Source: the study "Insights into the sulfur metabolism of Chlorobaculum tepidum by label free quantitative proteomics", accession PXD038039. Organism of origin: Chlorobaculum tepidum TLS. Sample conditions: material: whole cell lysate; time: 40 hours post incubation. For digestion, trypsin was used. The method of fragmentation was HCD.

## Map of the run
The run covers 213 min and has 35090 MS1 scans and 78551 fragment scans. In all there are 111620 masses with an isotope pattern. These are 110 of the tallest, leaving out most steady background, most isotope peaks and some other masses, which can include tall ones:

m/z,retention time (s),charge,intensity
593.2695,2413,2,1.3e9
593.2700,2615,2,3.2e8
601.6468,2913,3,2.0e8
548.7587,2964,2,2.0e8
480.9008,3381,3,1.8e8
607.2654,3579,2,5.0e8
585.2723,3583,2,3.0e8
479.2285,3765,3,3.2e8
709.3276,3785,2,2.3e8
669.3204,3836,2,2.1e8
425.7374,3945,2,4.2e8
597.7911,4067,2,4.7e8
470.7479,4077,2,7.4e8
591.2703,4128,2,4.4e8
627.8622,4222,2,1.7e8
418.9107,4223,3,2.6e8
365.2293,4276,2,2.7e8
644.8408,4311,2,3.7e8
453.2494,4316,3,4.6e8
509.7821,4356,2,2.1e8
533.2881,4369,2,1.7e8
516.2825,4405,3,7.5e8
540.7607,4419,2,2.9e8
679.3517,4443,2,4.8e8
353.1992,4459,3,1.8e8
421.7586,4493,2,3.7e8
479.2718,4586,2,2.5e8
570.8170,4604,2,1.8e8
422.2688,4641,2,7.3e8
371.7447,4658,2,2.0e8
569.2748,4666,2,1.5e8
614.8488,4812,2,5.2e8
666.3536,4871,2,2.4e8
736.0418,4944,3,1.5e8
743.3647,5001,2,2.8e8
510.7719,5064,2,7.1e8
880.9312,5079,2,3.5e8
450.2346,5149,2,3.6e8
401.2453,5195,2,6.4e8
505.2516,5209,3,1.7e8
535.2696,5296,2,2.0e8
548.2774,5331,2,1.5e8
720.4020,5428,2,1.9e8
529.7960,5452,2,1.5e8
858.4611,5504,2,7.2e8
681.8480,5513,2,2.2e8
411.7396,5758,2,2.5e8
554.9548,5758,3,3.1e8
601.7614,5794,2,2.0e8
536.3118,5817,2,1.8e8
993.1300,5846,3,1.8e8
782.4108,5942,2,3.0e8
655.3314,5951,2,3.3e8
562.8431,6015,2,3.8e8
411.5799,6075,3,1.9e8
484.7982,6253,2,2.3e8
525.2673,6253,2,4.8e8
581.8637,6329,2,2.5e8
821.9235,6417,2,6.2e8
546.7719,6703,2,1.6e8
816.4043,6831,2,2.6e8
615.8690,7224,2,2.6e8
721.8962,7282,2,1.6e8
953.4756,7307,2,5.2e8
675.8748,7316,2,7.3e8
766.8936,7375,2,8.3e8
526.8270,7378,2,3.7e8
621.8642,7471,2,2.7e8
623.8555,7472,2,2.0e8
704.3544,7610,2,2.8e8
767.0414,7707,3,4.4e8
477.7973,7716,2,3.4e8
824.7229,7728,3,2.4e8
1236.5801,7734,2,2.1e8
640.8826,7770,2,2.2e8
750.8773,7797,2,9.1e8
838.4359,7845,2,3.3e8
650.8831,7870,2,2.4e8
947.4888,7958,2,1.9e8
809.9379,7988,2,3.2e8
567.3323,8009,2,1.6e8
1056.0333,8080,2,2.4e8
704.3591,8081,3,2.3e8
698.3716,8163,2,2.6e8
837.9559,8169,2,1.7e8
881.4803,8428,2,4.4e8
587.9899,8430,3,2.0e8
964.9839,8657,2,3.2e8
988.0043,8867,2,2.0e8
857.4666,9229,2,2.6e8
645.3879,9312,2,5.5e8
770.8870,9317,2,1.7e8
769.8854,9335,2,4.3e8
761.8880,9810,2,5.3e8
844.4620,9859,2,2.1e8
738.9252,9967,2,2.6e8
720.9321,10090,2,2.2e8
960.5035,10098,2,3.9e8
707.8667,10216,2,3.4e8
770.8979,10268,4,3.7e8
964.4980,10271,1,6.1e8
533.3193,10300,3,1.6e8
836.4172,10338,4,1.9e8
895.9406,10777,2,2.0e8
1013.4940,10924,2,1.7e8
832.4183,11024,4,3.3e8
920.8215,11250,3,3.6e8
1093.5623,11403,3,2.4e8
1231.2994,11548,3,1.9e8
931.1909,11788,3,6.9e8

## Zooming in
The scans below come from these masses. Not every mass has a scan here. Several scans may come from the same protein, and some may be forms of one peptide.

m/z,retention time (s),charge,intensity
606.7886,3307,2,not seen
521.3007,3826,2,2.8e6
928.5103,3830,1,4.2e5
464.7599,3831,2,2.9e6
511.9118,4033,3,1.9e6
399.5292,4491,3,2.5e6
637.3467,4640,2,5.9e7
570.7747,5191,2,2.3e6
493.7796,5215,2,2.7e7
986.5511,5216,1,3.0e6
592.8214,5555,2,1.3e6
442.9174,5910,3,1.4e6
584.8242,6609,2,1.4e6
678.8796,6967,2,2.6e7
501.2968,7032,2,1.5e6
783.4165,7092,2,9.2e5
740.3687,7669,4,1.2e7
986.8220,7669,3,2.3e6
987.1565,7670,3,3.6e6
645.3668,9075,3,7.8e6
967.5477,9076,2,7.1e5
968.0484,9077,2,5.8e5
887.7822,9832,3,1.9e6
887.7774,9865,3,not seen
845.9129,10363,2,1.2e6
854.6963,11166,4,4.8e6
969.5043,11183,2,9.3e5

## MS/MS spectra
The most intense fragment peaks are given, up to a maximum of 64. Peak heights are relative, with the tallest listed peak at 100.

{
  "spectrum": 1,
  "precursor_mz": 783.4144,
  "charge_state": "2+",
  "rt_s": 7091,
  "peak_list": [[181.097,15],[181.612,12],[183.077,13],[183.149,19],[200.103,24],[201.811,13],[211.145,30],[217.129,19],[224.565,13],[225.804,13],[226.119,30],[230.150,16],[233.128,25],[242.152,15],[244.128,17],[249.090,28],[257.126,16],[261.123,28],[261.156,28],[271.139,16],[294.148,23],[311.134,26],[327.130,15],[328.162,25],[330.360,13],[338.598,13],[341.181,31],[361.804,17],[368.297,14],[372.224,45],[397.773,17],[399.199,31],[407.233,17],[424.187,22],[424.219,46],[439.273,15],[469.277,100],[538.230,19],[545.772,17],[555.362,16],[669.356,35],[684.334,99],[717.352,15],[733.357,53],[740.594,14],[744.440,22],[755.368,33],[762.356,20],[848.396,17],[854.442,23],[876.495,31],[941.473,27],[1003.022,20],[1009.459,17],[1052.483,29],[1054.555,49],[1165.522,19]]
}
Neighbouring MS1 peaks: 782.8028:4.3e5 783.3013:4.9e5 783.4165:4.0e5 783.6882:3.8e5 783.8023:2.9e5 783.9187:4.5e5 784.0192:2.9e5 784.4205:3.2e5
Assignments: 200.103: b3, 244.128: y2-17, 257.126: internal-GAQ, 261.156: y2, 271.139: internal-AQA, 311.134: b4-17, 328.162: b4, 399.199: b5, 424.187: internal-PYY, 424.219: y3, 538.230: internal-PYYN, 684.334: y5, 755.368: y6, 854.442: y7, 941.473: y8, 1054.555: y9
Call: AGAQAILSVAPYYNK, good, 90%
Source protein: 4-hydroxy-tetrahydrodipicolinate synthase (dapA, Q8KC06)

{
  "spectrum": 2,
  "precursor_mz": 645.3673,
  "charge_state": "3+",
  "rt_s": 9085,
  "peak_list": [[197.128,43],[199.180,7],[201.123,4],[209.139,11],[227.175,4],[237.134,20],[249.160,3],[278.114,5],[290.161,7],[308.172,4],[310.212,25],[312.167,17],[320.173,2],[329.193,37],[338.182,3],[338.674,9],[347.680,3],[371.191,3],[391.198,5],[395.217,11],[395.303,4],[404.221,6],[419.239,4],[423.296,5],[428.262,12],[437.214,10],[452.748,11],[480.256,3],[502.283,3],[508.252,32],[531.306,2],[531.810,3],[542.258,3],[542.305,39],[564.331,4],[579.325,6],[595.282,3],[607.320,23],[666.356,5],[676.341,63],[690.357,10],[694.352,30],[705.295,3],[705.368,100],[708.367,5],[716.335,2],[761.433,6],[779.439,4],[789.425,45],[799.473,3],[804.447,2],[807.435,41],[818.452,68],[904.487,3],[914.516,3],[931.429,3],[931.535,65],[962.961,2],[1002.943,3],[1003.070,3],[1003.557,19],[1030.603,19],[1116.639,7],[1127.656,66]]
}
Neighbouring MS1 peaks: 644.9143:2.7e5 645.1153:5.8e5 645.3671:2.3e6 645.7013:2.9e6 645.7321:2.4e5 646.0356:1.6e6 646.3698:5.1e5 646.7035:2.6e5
Assignments: 197.128: internal-PV, 199.180: internal-II-28, 201.123: internal-SI, 209.139: a2, 227.175: internal-II, 237.134: b2, 278.114: internal-YN, 290.161: b3-18, 308.172: b3, 310.212: internal-IPV, 312.167: y3-17, 329.193: y3, 338.674: b7-18^2+, 347.680: b7^2+, 371.191: internal-VAEA, 391.198: internal-IYN, 395.217: b8-18^2+, 404.221: b8^2+, 423.296: internal-IPVI, 428.262: y4, 437.214: b4, 452.748: b9^2+, 480.256: a5, 502.283: b10^2+, 508.252: b5, 542.305: y5, 564.331: y10^2+, 579.325: a6, 607.320: b6, 666.356: a7, 676.341: b7-18, 694.352: b7, 705.368: y6, 779.439: a8, 789.425: b8-18, 807.435: b8, 818.452: y7, 904.487: b9, 914.516: y8-17, 931.535: y8, 1003.557: b10, 1030.603: y9, 1116.639: b11, 1127.656: y10
Call: HVAEAVSIPVIIYNVPGR, firm, 99%
Source protein: 4-hydroxy-tetrahydrodipicolinate synthase (dapA, Q8KC06)

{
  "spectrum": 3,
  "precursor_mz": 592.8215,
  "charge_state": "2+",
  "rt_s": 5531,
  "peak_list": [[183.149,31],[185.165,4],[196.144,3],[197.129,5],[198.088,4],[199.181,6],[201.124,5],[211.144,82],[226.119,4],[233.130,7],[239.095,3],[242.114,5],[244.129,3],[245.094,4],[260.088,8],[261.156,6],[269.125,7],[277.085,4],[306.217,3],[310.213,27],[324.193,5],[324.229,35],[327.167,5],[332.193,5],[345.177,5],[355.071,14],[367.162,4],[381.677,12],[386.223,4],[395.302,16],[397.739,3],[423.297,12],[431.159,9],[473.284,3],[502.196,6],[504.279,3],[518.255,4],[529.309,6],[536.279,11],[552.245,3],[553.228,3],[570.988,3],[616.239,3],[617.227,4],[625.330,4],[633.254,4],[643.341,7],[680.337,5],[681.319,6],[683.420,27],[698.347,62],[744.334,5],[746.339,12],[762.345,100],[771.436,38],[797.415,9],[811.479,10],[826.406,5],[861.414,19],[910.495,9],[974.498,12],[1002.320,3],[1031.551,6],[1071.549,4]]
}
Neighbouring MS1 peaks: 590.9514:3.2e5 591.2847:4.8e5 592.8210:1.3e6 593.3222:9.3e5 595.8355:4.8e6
Assignments: 183.149: a2, 197.129: internal-VP, 211.144: b2, 244.129: y2-17, 245.094: internal-PM(+15.99), 261.156: y2, 306.217: b3-18, 310.213: internal-PLV, 324.229: b3, 332.193: y3, 381.677: y7^2+, 395.302: a4, 423.297: b4, 431.159: internal-PM(+15.99)AD, 502.196: internal-PM(+15.99)ADA, 504.279: y10-64^2+, 518.255: y5, 536.279: y10^2+, 616.239: internal-PM(+15.99)ADAN, 698.347: y7-64, 744.334: y7-18, 762.345: y7, 797.415: y8-64, 861.414: y8, 910.495: y9-64, 974.498: y9, 1071.549: y10
Call: LPLVPM(+15.99)ADANK, firm, 99%
Source protein: 4-hydroxy-tetrahydrodipicolinate synthase (dapA, Q8KC06)
Probable second peptide in the scan: SDGIQPIGLGAR, charge 2, m/z 592.32; its peaks: 260.088: b3, 473.284: y5, 683.420: y7, 811.479: y8

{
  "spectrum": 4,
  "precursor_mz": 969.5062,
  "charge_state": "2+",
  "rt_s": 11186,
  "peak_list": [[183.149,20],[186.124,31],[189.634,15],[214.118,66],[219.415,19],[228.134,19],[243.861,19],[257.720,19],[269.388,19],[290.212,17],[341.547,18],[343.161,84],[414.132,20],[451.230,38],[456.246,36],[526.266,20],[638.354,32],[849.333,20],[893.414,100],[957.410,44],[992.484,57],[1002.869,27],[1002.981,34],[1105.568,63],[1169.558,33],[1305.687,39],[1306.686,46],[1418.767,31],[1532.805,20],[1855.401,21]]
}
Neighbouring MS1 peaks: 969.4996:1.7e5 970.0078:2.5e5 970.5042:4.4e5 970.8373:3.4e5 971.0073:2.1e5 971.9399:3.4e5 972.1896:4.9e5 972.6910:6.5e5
Assignments: 186.124: a2, 214.118: b2, 343.161: b3, 451.230: y3, 456.246: b4, 638.354: b6-18, 893.414: y7-64, 957.410: y7, 992.484: y8-64, 1105.568: y9-64, 1169.558: y9, 1305.687: y11-64, 1306.686: y11-64 isotope, 1418.767: y12-64
Call: NVEIISILVPFM(+15.99)DFER, good, 90%
Source protein: AmmeMemoRadiSam system protein B (CT1369, Q8KCP4)

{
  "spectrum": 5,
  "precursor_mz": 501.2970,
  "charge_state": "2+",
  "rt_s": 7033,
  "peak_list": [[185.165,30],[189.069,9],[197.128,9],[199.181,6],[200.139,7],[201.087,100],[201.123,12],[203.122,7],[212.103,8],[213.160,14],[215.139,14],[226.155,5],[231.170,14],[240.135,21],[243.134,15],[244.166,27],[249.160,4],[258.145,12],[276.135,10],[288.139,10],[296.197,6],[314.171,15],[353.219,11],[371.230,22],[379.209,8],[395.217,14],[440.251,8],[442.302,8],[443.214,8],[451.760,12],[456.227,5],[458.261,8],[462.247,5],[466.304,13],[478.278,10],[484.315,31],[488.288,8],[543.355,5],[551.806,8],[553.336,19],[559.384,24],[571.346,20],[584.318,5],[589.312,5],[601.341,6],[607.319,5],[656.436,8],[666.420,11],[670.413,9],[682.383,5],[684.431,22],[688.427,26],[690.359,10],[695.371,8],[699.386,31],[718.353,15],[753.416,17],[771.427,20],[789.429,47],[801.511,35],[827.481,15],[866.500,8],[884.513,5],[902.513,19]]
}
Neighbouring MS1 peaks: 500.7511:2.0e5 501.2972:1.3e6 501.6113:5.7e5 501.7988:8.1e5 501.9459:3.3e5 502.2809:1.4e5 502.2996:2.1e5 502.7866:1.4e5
Assignments: 201.087: b2, 213.160: y2-18, 231.170: y2, 314.171: b3, 353.219: internal-LEK-18, 371.230: internal-LEK, 442.302: internal-KLSL, 443.214: b4, 458.261: internal-EKLS, 484.315: internal-LEKL, 559.384: y5, 670.413: y6-18, 688.427: y6, 753.416: b7-18, 771.427: b7, 801.511: y7, 866.500: b8-18, 884.513: b8
Call: AELEKLSLV, firm, 99%
Source protein: 4-hydroxy-tetrahydrodipicolinate synthase (dapA, Q8KC06)

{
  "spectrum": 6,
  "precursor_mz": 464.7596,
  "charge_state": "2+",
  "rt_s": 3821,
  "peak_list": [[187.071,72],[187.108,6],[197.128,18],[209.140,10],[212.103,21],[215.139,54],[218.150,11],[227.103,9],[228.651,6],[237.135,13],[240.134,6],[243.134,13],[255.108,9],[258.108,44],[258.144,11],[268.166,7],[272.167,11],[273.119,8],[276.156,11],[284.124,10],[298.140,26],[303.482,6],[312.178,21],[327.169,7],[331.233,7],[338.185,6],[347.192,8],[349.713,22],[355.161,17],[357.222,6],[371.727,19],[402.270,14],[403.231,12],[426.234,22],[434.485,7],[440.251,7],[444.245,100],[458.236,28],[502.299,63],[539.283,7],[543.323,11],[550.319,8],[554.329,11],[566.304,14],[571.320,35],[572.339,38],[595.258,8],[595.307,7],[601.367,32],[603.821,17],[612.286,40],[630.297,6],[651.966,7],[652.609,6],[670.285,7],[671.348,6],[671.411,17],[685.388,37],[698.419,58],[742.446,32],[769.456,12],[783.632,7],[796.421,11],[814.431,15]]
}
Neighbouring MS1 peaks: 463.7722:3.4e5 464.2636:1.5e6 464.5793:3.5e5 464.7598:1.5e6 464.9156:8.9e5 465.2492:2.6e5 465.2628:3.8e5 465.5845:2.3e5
Assignments: 187.071: b2, 258.108: b3, 258.144: y2-18, 276.156: y2, 298.140: internal-PAE, 347.192: y3, 371.727: y7^2+, 426.234: y4-18, 444.245: y4, 554.329: y5-18, 572.339: y5, 671.411: y6, 742.446: y7
Call: GEAVKPAEK, firm, 99%
Source protein: Lipoprotein (CT1658, Q8KBX4)

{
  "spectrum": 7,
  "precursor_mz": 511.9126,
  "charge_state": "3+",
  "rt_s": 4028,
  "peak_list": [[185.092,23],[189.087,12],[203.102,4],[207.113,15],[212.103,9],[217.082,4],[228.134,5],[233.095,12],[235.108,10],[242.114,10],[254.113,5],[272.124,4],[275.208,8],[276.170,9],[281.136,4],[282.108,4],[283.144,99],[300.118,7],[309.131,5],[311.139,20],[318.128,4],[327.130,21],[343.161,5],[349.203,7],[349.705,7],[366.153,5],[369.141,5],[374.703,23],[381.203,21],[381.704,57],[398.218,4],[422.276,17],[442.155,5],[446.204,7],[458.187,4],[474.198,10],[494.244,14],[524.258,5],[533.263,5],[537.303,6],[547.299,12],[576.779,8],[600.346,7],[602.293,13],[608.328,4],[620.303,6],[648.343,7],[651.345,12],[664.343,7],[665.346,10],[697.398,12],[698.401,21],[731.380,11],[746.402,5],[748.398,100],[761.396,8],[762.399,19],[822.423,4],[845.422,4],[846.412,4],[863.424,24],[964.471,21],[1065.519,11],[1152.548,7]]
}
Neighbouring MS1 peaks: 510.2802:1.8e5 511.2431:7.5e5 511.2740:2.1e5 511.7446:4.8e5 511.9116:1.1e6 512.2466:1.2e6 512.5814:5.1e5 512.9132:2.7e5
Assignments: 185.092: internal-TT-18, 189.087: internal-ST, 203.102: internal-TT, 207.113: internal-YA-28, 212.103: internal-PN, 217.082: internal-TD, 235.108: internal-YA, 275.208: y2, 276.170: internal-FK, 283.144: a2, 300.118: internal-TTD-18, 311.139: b2, 318.128: internal-TTD, 327.130: internal-DPN, 374.703: y6^2+, 422.276: y3, 442.155: internal-DPND, 474.198: internal-PNDF, 524.258: y9-18^2+, 533.263: y9^2+, 537.303: y4, 576.779: y10^2+, 602.293: internal-PNDFK, 651.345: y5, 748.398: y6, 845.422: y7-18, 863.424: y7, 964.471: y8, 1065.519: y9, 1152.548: y10
Call: FYASTTDPNDFKK, firm, 99%
Source protein: AmmeMemoRadiSam system protein B (CT1369, Q8KCP4)

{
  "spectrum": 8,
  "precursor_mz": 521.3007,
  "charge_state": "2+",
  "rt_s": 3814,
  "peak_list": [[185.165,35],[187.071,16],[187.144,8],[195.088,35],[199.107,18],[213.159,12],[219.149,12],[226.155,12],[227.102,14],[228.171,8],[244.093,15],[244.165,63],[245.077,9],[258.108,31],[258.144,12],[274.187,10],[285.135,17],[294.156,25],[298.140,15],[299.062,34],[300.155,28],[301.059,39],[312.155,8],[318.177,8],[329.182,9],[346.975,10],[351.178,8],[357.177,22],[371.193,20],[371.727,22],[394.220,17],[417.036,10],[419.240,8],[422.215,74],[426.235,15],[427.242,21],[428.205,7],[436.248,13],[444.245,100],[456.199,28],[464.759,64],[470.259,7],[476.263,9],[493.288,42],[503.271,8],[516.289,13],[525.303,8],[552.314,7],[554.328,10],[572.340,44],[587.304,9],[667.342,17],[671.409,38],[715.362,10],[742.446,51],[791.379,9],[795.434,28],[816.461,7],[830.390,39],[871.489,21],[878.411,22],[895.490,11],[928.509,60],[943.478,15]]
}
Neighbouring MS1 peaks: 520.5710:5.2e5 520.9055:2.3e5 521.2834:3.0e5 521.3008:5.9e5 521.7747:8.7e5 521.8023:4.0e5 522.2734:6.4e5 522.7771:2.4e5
Against scan 6, this peptide measures about 113.08 Da heavier. Recurring here: scan 6's y4, y5, y6, y7 and y7^2+. Moved by the same mass: that scan's b2 to 300.155 (b3 here), b3 to 371.193 (b4 here).
Assignments: 258.108: internal-GEA, 258.144: y2-18, 298.140: internal-PAE, 300.155: b3, 329.182: y3-18, 357.177: internal-GEAV, 371.193: b4, 371.727: y7^2+, 426.235: y4-18, 427.242: y8-18^2+, 436.248: y8^2+, 444.245: y4, 464.759: y9^2+, 470.259: b5, 554.328: y5-18, 572.340: y5, 671.409: y6, 742.446: y7, 871.489: y8, 895.490: b9, 928.509: y9
Call: LGEAVKPAEK, firm, 99%
Source protein: Lipoprotein (CT1658, Q8KBX4)

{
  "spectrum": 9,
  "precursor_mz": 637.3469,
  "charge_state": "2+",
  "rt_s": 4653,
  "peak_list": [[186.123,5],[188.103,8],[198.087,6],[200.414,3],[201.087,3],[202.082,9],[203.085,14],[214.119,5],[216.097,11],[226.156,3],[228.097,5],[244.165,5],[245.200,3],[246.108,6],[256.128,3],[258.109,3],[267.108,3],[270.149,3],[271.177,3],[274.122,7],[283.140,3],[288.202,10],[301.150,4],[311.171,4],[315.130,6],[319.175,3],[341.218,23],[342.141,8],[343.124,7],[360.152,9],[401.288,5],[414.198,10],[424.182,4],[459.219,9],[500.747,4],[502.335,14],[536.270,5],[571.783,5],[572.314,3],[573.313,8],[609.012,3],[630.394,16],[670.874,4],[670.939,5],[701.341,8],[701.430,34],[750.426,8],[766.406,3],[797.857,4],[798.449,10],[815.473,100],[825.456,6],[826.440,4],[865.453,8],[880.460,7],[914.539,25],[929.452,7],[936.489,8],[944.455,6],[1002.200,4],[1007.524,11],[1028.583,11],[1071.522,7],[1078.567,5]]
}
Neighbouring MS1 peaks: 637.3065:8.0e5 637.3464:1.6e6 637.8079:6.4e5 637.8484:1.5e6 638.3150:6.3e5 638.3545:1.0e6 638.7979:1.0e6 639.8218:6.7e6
Assignments: 186.123: internal-NV-28, 202.082: internal-SN, 214.119: internal-NV, 228.097: b3-18, 246.108: b3, 271.177: y2-17, 283.140: internal-SNV-18, 288.202: y2, 301.150: internal-SNV, 342.141: b4-18, 343.124: b4-17, 360.152: b4, 401.288: y3, 459.219: b5, 502.335: y4, 630.394: y5, 701.430: y6, 798.449: y7-17, 815.473: y7, 914.539: y8, 1028.583: y9
Call: TGSNVNAQTILR, firm, 99%
Source protein: 4-hydroxy-tetrahydrodipicolinate synthase (dapA, Q8KC06)

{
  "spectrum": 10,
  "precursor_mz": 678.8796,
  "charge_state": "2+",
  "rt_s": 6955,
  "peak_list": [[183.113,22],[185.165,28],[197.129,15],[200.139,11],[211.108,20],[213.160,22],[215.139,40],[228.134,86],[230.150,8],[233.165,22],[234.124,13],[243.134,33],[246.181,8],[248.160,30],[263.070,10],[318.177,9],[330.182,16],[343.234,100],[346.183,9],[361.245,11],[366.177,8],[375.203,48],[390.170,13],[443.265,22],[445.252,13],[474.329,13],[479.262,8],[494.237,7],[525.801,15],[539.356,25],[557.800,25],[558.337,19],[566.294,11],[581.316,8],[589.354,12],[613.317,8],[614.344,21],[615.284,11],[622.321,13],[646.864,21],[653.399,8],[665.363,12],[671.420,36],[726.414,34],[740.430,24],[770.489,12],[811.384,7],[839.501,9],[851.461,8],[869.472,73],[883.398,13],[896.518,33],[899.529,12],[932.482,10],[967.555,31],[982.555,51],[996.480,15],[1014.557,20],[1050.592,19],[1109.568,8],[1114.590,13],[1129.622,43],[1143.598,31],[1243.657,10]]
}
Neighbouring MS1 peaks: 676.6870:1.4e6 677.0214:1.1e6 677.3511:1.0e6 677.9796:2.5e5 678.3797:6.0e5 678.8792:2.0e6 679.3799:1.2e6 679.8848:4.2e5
Assignments: 200.139: a2, 211.108: b2-17, 228.134: b2, 246.181: y2, 343.234: y3, 375.203: b3, 539.356: y5, 653.399: y6, 740.430: y7, 851.461: y8-18, 869.472: y8, 982.555: y9, 1129.622: y10, 1243.657: y11
Call: LNFIESNPVPVK, firm, 99%
Source protein: 4-hydroxy-tetrahydrodipicolinate synthase (dapA, Q8KC06)
Probable second peptide in the scan: VLEDEVLLVNGR, charge 2, m/z 678.38; its peaks: 213.160: b2, 346.183: y3, 445.252: y4, 558.337: y5, 671.420: y6, 770.489: y7, 899.529: y8, 1014.557: y9, 1143.598: y10

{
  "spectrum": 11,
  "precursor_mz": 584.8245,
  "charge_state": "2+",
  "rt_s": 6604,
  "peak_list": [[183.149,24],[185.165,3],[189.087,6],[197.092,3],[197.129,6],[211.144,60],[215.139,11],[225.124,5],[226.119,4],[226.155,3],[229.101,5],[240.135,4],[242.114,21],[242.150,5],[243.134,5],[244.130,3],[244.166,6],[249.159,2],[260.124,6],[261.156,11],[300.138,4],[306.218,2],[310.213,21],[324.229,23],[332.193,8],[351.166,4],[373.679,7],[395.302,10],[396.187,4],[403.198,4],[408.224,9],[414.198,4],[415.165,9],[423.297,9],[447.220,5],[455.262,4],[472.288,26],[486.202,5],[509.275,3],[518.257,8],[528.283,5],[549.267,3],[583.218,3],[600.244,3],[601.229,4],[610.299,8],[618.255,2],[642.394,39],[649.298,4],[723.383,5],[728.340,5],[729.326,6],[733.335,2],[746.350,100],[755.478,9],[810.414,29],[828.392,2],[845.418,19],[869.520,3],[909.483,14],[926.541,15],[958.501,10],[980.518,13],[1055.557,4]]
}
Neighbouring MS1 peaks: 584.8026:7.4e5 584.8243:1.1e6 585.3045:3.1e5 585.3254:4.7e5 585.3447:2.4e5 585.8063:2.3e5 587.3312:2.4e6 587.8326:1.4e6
Compared with scan 3, this peptide measures about 15.99 Da lighter. Recurring here: that scan's b2, b3, b4, y2, y3 and y5. Shifted by that mass, divided by the ion's charge: that scan's y7 to 746.350, y7^2+ to 373.679, y8 to 845.418, y9 to 958.501, y10 to 1055.557.
Assignments: 183.149: a2, 197.129: internal-VP, 211.144: b2, 229.101: internal-PM, 244.130: y2-17, 261.156: y2, 300.138: internal-PMA, 306.218: b3-18, 310.213: internal-PLV, 324.229: b3, 332.193: y3, 373.679: y7^2+, 395.302: a4, 415.165: internal-PMAD, 423.297: b4, 447.220: y4, 486.202: internal-PMADA, 518.257: y5, 528.283: y10^2+, 600.244: internal-PMADAN, 649.298: y6, 728.340: y7-18, 729.326: y7-17, 746.350: y7, 828.392: y8-17, 845.418: y8, 958.501: y9, 1055.557: y10
Call: LPLVPMADANK, firm, 99%
Source protein: 4-hydroxy-tetrahydrodipicolinate synthase (dapA, Q8KC06)
Probable second peptide in the scan: ELGNIGIPVTR, charge 2, m/z 584.84; its peaks: 243.134: b2, 414.198: b4, 472.288: y4, 642.394: y6, 755.478: y7, 869.520: y8, 926.541: y9

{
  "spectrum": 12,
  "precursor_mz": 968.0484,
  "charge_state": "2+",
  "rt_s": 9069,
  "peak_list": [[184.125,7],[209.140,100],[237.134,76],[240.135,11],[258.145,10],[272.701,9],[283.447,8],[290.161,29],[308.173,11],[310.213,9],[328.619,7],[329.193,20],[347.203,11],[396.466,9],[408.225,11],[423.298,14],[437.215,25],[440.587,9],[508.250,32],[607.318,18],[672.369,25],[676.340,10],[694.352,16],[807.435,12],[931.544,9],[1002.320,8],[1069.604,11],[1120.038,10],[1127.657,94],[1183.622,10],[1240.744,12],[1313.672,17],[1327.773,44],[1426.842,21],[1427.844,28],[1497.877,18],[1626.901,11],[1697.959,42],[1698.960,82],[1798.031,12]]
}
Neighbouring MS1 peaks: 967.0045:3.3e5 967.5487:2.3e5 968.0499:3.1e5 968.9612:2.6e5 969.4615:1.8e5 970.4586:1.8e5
Assignments: 209.140: a2, 237.134: b2, 240.135: internal-AVS-18, 258.145: internal-AVS, 290.161: b3-18, 308.173: b3, 310.213: internal-IPV, 329.193: y3, 423.298: internal-IPVI, 437.215: b4, 508.250: b5, 607.318: b6, 676.340: b7-18, 694.352: b7, 807.435: b8, 931.544: y8, 1127.657: y10, 1240.744: y11, 1327.773: y12, 1426.842: y13, 1427.844: y13 isotope, 1497.877: y14, 1697.959: y16, 1698.960: y16 isotope
Call: HVAEAVSIPVIIYNVPGR via the M+1 peak, firm, 99%
Source protein: 4-hydroxy-tetrahydrodipicolinate synthase (dapA, Q8KC06)

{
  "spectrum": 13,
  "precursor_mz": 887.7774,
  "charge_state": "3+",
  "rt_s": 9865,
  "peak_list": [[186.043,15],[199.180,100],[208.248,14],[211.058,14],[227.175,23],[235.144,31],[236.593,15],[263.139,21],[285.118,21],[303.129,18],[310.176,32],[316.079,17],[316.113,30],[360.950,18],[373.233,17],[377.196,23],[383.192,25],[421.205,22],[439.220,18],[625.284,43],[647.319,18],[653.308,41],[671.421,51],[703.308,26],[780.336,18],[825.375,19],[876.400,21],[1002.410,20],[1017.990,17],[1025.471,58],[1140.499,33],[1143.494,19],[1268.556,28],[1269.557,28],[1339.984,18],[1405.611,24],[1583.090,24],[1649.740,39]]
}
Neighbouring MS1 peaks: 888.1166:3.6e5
Assignments: 199.180: a2, 227.175: b2, 303.129: internal-SGSA, 377.196: y3, 653.308: y5, 703.308: y12^2+, 825.375: y14^2+, 1025.471: y9, 1140.499: y10, 1268.556: y11, 1269.557: y11 isotope, 1405.611: y12, 1649.740: y14
Call: LISGSAVALVTPFHQDGSIDFEAMR, good, 90%
Source protein: 4-hydroxy-tetrahydrodipicolinate synthase (dapA, Q8KC06)

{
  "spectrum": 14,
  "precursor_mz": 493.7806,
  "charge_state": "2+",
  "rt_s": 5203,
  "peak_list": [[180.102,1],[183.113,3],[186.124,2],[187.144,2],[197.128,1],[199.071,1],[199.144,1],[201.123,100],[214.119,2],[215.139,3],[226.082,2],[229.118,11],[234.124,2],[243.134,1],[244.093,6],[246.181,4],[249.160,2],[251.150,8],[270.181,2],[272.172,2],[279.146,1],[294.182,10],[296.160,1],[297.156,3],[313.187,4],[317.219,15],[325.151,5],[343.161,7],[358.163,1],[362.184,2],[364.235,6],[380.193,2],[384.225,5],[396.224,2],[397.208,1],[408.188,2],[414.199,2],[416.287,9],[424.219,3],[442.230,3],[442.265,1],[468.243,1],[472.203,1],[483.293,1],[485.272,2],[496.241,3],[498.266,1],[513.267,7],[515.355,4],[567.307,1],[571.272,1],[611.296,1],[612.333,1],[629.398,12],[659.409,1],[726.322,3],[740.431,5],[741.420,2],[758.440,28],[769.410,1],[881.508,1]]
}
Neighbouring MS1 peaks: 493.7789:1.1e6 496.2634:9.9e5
Assignments: 186.124: internal-NV-28, 199.144: internal-VV, 201.123: a2, 214.119: internal-NV, 215.139: internal-IE-28, 226.082: internal-EN-18, 229.118: b2, 243.134: internal-IE, 244.093: internal-EN, 246.181: y2, 270.181: internal-VVA, 313.187: internal-NVV, 317.219: y3, 325.151: internal-ENV-18, 343.161: internal-ENV, 358.163: b3, 384.225: internal-NVVA, 416.287: y4, 442.230: internal-ENVV, 472.203: b4, 515.355: y5, 571.272: b5, 629.398: y6, 740.431: y7-18, 741.420: y7-17, 758.440: y7
Call: DIENVVAVK, firm, 99%
Source protein: 4-hydroxy-tetrahydrodipicolinate synthase (dapA, Q8KC06)

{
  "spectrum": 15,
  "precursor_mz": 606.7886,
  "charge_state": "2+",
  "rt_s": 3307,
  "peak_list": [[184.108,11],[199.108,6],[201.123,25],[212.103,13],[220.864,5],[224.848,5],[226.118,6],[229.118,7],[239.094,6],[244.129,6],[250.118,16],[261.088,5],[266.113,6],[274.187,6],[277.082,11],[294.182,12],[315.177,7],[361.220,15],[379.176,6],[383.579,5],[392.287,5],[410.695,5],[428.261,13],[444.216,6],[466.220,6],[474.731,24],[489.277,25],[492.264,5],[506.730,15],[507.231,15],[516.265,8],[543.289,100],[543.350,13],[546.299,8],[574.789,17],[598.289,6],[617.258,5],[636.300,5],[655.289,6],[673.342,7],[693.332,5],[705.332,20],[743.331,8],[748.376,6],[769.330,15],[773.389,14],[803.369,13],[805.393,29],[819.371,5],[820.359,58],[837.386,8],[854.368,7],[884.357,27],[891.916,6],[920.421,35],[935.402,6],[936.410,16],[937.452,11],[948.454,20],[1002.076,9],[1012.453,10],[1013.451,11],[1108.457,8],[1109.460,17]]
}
Assignments: 201.123: b2, 315.177: y3-64, 379.176: y3, 474.731: y8-64^2+, 506.730: y8^2+, 507.231: y8^2+ isotope, 574.789: p-64^2+, 655.289: y5, 705.332: y6-64, 769.330: y6, 820.359: y7-64, 884.357: y7, 948.454: y8-64, 1012.453: y8, 1013.451: y8 isotope
Call: SLKDNFEGM(+15.99)R, good, 90%
Source protein: Lipoprotein (CT1658, Q8KBX4)

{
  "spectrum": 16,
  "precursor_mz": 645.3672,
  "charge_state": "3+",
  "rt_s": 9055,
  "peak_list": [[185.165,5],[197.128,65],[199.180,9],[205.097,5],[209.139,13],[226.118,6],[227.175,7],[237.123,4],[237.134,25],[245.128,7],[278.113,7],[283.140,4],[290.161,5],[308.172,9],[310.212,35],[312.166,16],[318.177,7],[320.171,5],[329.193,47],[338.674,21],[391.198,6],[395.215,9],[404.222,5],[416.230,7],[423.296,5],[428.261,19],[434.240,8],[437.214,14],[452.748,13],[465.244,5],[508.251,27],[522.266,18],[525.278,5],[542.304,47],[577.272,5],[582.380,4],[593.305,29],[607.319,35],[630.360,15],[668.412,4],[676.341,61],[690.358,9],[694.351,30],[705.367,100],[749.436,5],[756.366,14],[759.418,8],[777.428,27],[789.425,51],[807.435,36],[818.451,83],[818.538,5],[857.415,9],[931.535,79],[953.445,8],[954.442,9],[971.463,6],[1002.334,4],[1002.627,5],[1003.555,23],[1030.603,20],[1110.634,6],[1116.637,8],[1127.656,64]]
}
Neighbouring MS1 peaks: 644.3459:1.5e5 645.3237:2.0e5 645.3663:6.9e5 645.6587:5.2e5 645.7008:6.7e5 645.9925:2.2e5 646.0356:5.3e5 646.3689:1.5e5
The same precursor as scan 2. Shared peaks include scan 2's y3, y4, y5, y6, y7, y8, y9 and y10.
Assignments: 197.128: internal-PV, 199.180: internal-II-28, 209.139: a2, 227.175: internal-II, 237.134: b2, 278.113: internal-YN, 290.161: b3-18, 308.172: b3, 310.212: internal-IPV, 312.166: y3-17, 329.193: y3, 338.674: b7-18^2+, 391.198: internal-IYN, 395.215: b8-18^2+, 404.222: b8^2+, 423.296: internal-IPVI, 428.261: y4, 437.214: b4, 452.748: b9^2+, 508.251: b5, 525.278: y5-17, 542.304: y5, 607.319: b6, 676.341: b7-18, 694.351: b7, 705.367: y6, 749.436: y14^2+, 789.425: b8-18, 807.435: b8, 818.451: y7, 931.535: y8, 1003.555: b10, 1030.603: y9, 1110.634: y10-17, 1116.637: b11, 1127.656: y10
Call: HVAEAVSIPVIIYNVPGR, firm, 99%
Source protein: 4-hydroxy-tetrahydrodipicolinate synthase (dapA, Q8KC06)
Probable second peptide in the scan: KGFTPVFWNTYAGFGNK, charge 3, m/z 645.32; its peaks: 318.177: y3, 434.240: b4, 465.244: y4, 522.266: y5, 593.305: y6, 630.360: b6, 756.366: y7, 777.428: b7, 857.415: y8, 971.463: y9

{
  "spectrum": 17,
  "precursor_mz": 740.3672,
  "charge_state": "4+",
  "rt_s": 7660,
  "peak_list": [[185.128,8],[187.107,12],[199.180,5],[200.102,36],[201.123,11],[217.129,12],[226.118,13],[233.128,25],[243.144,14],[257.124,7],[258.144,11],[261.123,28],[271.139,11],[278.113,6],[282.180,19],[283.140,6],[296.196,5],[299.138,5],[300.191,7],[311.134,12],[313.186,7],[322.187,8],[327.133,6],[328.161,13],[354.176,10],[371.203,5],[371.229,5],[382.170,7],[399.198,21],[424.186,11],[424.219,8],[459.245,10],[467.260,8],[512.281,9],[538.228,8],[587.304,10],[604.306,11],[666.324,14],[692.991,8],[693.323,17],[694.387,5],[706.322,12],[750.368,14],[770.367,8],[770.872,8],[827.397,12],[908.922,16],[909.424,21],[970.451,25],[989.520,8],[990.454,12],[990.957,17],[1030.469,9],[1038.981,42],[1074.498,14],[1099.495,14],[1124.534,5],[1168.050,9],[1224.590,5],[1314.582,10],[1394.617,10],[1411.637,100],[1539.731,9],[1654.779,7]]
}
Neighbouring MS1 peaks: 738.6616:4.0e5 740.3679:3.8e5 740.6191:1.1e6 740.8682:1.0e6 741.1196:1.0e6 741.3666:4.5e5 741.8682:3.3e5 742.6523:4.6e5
Against scan 1, this peptide measures about 1392.63 Da heavier. Shared peaks include that scan's b3, b4 and b5.
Assignments: 185.128: internal-AI, 187.107: internal-SV, 200.102: b3, 201.123: internal-LS, 233.128: internal-PY-28, 243.144: internal-NK, 257.124: internal-GAQ, 258.144: internal-SVA, 261.123: internal-PY, 271.139: internal-AQA, 278.113: internal-YN, 282.180: internal-LSV-18, 299.138: internal-YY-28, 300.191: internal-LSV, 311.134: b4-17, 313.186: internal-QAI, 322.187: y2, 327.133: internal-YY, 328.161: b4, 371.203: a5, 371.229: internal-LSVA, 382.170: b5-17, 399.198: b5, 424.186: internal-PYY, 459.245: y3, 512.281: b6, 538.228: internal-PYYN, 587.304: y4, 666.324: internal-PYYNK, 692.991: y16^3+, 693.323: y16^3+ isotope, 694.387: b8-18, 706.322: y11^2+, 750.368: y5, 770.367: y12^2+, 770.872: y12^2+ isotope, 827.397: y13^2+, 908.922: y14^2+, 909.424: y14^2+ isotope, 970.451: y7, 990.454: y15^2+, 990.957: y15^2+ isotope, 1030.469: y16-17^2+, 1038.981: y16^2+, 1074.498: y17^2+, 1099.495: y8, 1314.582: y10, 1394.617: y11-17, 1411.637: y11, 1539.731: y12
Call: AGAQAILSVAPYYNKPSQEGYYQHFR, firm, 99%
Source protein: 4-hydroxy-tetrahydrodipicolinate synthase (dapA, Q8KC06)

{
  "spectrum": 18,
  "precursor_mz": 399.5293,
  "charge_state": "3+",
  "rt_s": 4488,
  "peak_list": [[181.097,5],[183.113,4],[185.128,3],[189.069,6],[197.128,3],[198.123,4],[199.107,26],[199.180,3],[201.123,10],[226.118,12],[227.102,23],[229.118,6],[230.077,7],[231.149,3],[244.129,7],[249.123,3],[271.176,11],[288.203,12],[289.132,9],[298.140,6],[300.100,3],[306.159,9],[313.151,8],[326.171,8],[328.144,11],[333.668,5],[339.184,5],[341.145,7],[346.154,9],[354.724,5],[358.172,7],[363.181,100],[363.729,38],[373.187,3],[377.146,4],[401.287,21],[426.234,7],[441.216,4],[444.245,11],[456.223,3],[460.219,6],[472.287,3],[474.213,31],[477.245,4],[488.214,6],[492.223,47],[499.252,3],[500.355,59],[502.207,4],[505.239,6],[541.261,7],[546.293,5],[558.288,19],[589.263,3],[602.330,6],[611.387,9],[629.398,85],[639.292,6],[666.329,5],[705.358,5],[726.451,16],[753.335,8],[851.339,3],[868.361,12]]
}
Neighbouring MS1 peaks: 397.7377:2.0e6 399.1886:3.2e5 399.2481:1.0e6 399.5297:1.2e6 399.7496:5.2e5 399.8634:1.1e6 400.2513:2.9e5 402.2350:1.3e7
Against scan 15, this peptide measures about 16.00 Da lighter. Recurring here: scan 15's b2. Shifted by that mass: scan 15's y3 to 363.181, y5 to 639.292, y6 to 753.335, y7 to 868.361.
Assignments: 183.113: b2-18, 201.123: b2, 289.132: y2-17, 306.159: y2, 346.154: y3-17, 358.172: internal-KDN, 363.181: y3, 377.146: internal-DNF, 426.234: b4-18, 444.245: b4, 474.213: y4-18, 492.223: y4, 505.239: internal-KDNF, 541.261: b5-17, 558.288: b5, 639.292: y5, 705.358: b6, 753.335: y6, 851.339: y7-17, 868.361: y7
Call: SLKDNFEGMR, firm, 99%
Source protein: Lipoprotein (CT1658, Q8KBX4)
Probable second peptide in the scan: APEVILR, charge 2, m/z 399.25; its peaks: 288.203: y2, 298.140: b3, 401.287: y3, 500.355: y4, 629.398: y5, 726.451: y6

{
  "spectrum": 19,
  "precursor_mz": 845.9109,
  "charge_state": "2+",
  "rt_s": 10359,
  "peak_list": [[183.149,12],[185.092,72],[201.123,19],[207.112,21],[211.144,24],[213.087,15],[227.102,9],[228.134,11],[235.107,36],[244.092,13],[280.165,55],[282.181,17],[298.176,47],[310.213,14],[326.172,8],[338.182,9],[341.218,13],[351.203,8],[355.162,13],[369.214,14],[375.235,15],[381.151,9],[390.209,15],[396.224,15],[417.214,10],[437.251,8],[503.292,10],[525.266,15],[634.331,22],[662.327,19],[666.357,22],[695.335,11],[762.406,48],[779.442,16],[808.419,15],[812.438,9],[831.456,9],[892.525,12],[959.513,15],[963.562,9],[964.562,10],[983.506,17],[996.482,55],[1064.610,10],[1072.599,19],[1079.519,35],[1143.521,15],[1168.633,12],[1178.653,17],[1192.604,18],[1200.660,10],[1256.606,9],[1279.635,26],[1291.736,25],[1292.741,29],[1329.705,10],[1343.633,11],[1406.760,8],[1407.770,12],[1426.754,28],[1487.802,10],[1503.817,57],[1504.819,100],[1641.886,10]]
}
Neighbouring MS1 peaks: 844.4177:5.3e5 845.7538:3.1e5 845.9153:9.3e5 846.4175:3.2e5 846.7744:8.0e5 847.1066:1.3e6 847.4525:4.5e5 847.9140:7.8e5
Assignments: 207.112: a2, 235.107: b2, 338.182: y2, 417.214: b4-18, 437.251: y3, 808.419: y6, 996.482: b9, 1079.519: y9-64, 1143.521: y9, 1192.604: y10-64, 1256.606: y10, 1279.635: y11-64, 1343.633: y11
Call: YALSLM(+15.99)GMIEEVYR, firm, 99%
Source protein: 4-hydroxy-tetrahydrodipicolinate synthase (dapA, Q8KC06)

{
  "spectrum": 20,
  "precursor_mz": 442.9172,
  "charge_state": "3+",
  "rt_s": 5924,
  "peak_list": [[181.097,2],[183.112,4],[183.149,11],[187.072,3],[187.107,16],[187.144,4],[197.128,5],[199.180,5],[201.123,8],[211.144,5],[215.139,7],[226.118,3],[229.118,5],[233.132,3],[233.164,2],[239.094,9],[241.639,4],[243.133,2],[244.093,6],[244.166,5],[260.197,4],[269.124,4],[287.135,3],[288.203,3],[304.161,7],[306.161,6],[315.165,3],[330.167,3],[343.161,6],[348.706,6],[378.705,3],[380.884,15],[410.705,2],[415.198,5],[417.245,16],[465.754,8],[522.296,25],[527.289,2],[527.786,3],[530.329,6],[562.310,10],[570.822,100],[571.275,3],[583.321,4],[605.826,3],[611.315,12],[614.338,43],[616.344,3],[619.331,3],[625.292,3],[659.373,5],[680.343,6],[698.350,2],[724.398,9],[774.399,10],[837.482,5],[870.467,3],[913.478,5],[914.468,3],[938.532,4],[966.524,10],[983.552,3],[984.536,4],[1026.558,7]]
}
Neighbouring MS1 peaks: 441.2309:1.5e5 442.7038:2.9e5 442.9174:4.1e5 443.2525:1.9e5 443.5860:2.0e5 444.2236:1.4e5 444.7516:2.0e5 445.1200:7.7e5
Assignments: 183.149: internal-PL-28, 187.107: b2, 211.144: internal-PL, 215.139: internal-EI-28, 243.133: internal-EI, 287.135: y2-17, 304.161: y2, 380.884: y9^3+, 417.245: y3, 465.754: y7^2+, 522.296: y8^2+, 530.329: y4, 562.310: y9-17^2+, 570.822: y9^2+, 605.826: y10-17^2+, 611.315: internal-PLRDE, 614.338: y10^2+, 659.373: y5, 724.398: internal-PLRDEI, 774.399: y6, 913.478: y7-17, 1026.558: y8-17
Call: VSPLRDEILER, firm, 99%
Source protein: AmmeMemoRadiSam system protein B (CT1369, Q8KCP4)

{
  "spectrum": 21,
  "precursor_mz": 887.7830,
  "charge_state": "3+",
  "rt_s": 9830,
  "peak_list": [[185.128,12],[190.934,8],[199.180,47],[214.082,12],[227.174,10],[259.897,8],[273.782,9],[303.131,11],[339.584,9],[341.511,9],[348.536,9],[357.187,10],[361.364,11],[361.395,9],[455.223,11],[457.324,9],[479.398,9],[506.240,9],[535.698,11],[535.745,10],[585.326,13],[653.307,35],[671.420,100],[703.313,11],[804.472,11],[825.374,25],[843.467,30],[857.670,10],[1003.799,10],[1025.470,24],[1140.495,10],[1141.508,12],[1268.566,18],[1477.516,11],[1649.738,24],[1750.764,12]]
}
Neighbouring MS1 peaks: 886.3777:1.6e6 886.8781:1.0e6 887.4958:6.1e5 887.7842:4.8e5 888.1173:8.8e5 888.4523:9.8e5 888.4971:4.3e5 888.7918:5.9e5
Same precursor as scan 13. Recurring here: that scan's b2, y5, y9, y10, y11, y12^2+, y14 and y14^2+.
Assignments: 199.180: a2, 227.174: b2, 303.131: internal-SGSA, 506.240: y4, 653.307: y5, 703.313: y12^2+, 825.374: y14^2+, 1025.470: y9, 1140.495: y10, 1141.508: y10 isotope, 1268.566: y11, 1649.738: y14, 1750.764: y15
Call: LISGSAVALVTPFHQDGSIDFEAMR, good, 90%
Source protein: 4-hydroxy-tetrahydrodipicolinate synthase (dapA, Q8KC06)

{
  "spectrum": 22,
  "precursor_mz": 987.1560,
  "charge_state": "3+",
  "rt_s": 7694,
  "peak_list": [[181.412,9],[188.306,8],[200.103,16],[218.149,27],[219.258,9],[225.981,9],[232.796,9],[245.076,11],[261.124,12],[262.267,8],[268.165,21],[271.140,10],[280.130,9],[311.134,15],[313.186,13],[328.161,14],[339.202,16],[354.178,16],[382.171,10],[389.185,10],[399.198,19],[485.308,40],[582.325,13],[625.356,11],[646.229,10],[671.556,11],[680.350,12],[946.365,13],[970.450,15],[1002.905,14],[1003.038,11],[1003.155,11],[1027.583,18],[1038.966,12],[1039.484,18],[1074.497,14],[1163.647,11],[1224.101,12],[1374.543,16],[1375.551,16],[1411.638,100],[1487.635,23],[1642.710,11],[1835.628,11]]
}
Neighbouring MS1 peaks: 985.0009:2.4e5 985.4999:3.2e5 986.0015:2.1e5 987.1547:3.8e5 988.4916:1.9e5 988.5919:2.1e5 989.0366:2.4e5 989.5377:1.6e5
Assignments: 200.103: b3, 268.165: internal-VAP, 271.140: internal-AQA, 311.134: b4-17, 313.186: internal-QAI, 328.161: b4, 382.171: b5-17, 399.198: b5, 970.450: y7, 1074.497: y17^2+, 1224.101: y20^2+, 1411.638: y11
Call: AGAQAILSVAPYYNKPSQEGYYQHFR via the M+1 peak, good, 90%
Source protein: 4-hydroxy-tetrahydrodipicolinate synthase (dapA, Q8KC06)

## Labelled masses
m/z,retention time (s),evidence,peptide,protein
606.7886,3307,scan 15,SLKDNFEGM(+15.99)R,Lipoprotein (Q8KBX4)
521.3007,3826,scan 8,LGEAVKPAEK,Lipoprotein (Q8KBX4)
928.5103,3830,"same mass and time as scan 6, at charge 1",GEAVKPAEK,Lipoprotein (Q8KBX4)
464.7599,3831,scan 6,GEAVKPAEK,Lipoprotein (Q8KBX4)
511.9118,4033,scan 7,FYASTTDPNDFKK,AmmeMemoRadiSam system protein B (Q8KCP4)
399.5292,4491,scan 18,SLKDNFEGMR,Lipoprotein (Q8KBX4)
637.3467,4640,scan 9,TGSNVNAQTILR,dapA
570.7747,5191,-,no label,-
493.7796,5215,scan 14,DIENVVAVK,dapA
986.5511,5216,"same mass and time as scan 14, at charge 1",DIENVVAVK,dapA
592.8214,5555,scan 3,LPLVPM(+15.99)ADANK,dapA
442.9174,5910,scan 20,VSPLRDEILER,AmmeMemoRadiSam system protein B (Q8KCP4)
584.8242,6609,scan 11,LPLVPMADANK,dapA
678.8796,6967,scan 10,LNFIESNPVPVK,dapA
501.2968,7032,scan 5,AELEKLSLV,dapA
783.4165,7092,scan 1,AGAQAILSVAPYYNK,dapA
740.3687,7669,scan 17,AGAQAILSVAPYYNKPSQEGYYQHFR,dapA
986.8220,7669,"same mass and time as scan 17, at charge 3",AGAQAILSVAPYYNKPSQEGYYQHFR,dapA
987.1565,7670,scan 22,AGAQAILSVAPYYNKPSQEGYYQHFR via the M+1 peak,dapA
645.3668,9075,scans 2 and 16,HVAEAVSIPVIIYNVPGR,dapA
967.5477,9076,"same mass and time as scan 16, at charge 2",HVAEAVSIPVIIYNVPGR,dapA
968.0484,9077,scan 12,HVAEAVSIPVIIYNVPGR via the M+1 peak,dapA
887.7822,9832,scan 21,LISGSAVALVTPFHQDGSIDFEAMR,dapA
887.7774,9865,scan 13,LISGSAVALVTPFHQDGSIDFEAMR,dapA
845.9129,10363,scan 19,YALSLM(+15.99)GMIEEVYR,dapA
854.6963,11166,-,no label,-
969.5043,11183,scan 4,NVEIISILVPFM(+15.99)DFER,AmmeMemoRadiSam system protein B (Q8KCP4)

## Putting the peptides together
- Scans 1, 2, 3, 5, 9, 10, 11, 12, 13, 14, 16, 17, 19, 21 and 22: 10 peptides of 4-hydroxy-tetrahydrodipicolinate synthase (dapA, Q8KC06). These scans cover residues 5-29, 99-154, 158-166, 247-283 and 288-296 of its 296 residues.
- Scans 4, 7 and 20: 3 peptides of AmmeMemoRadiSam system protein B (CT1369, Q8KCP4). These scans cover residues 142-152, 184-199 and 284-296 of its 369 residues.
- Scans 6, 8, 15 and 18: 3 peptides of Lipoprotein (CT1658, Q8KBX4). These scans cover residues 61-70 and 117-126 of its 183 residues.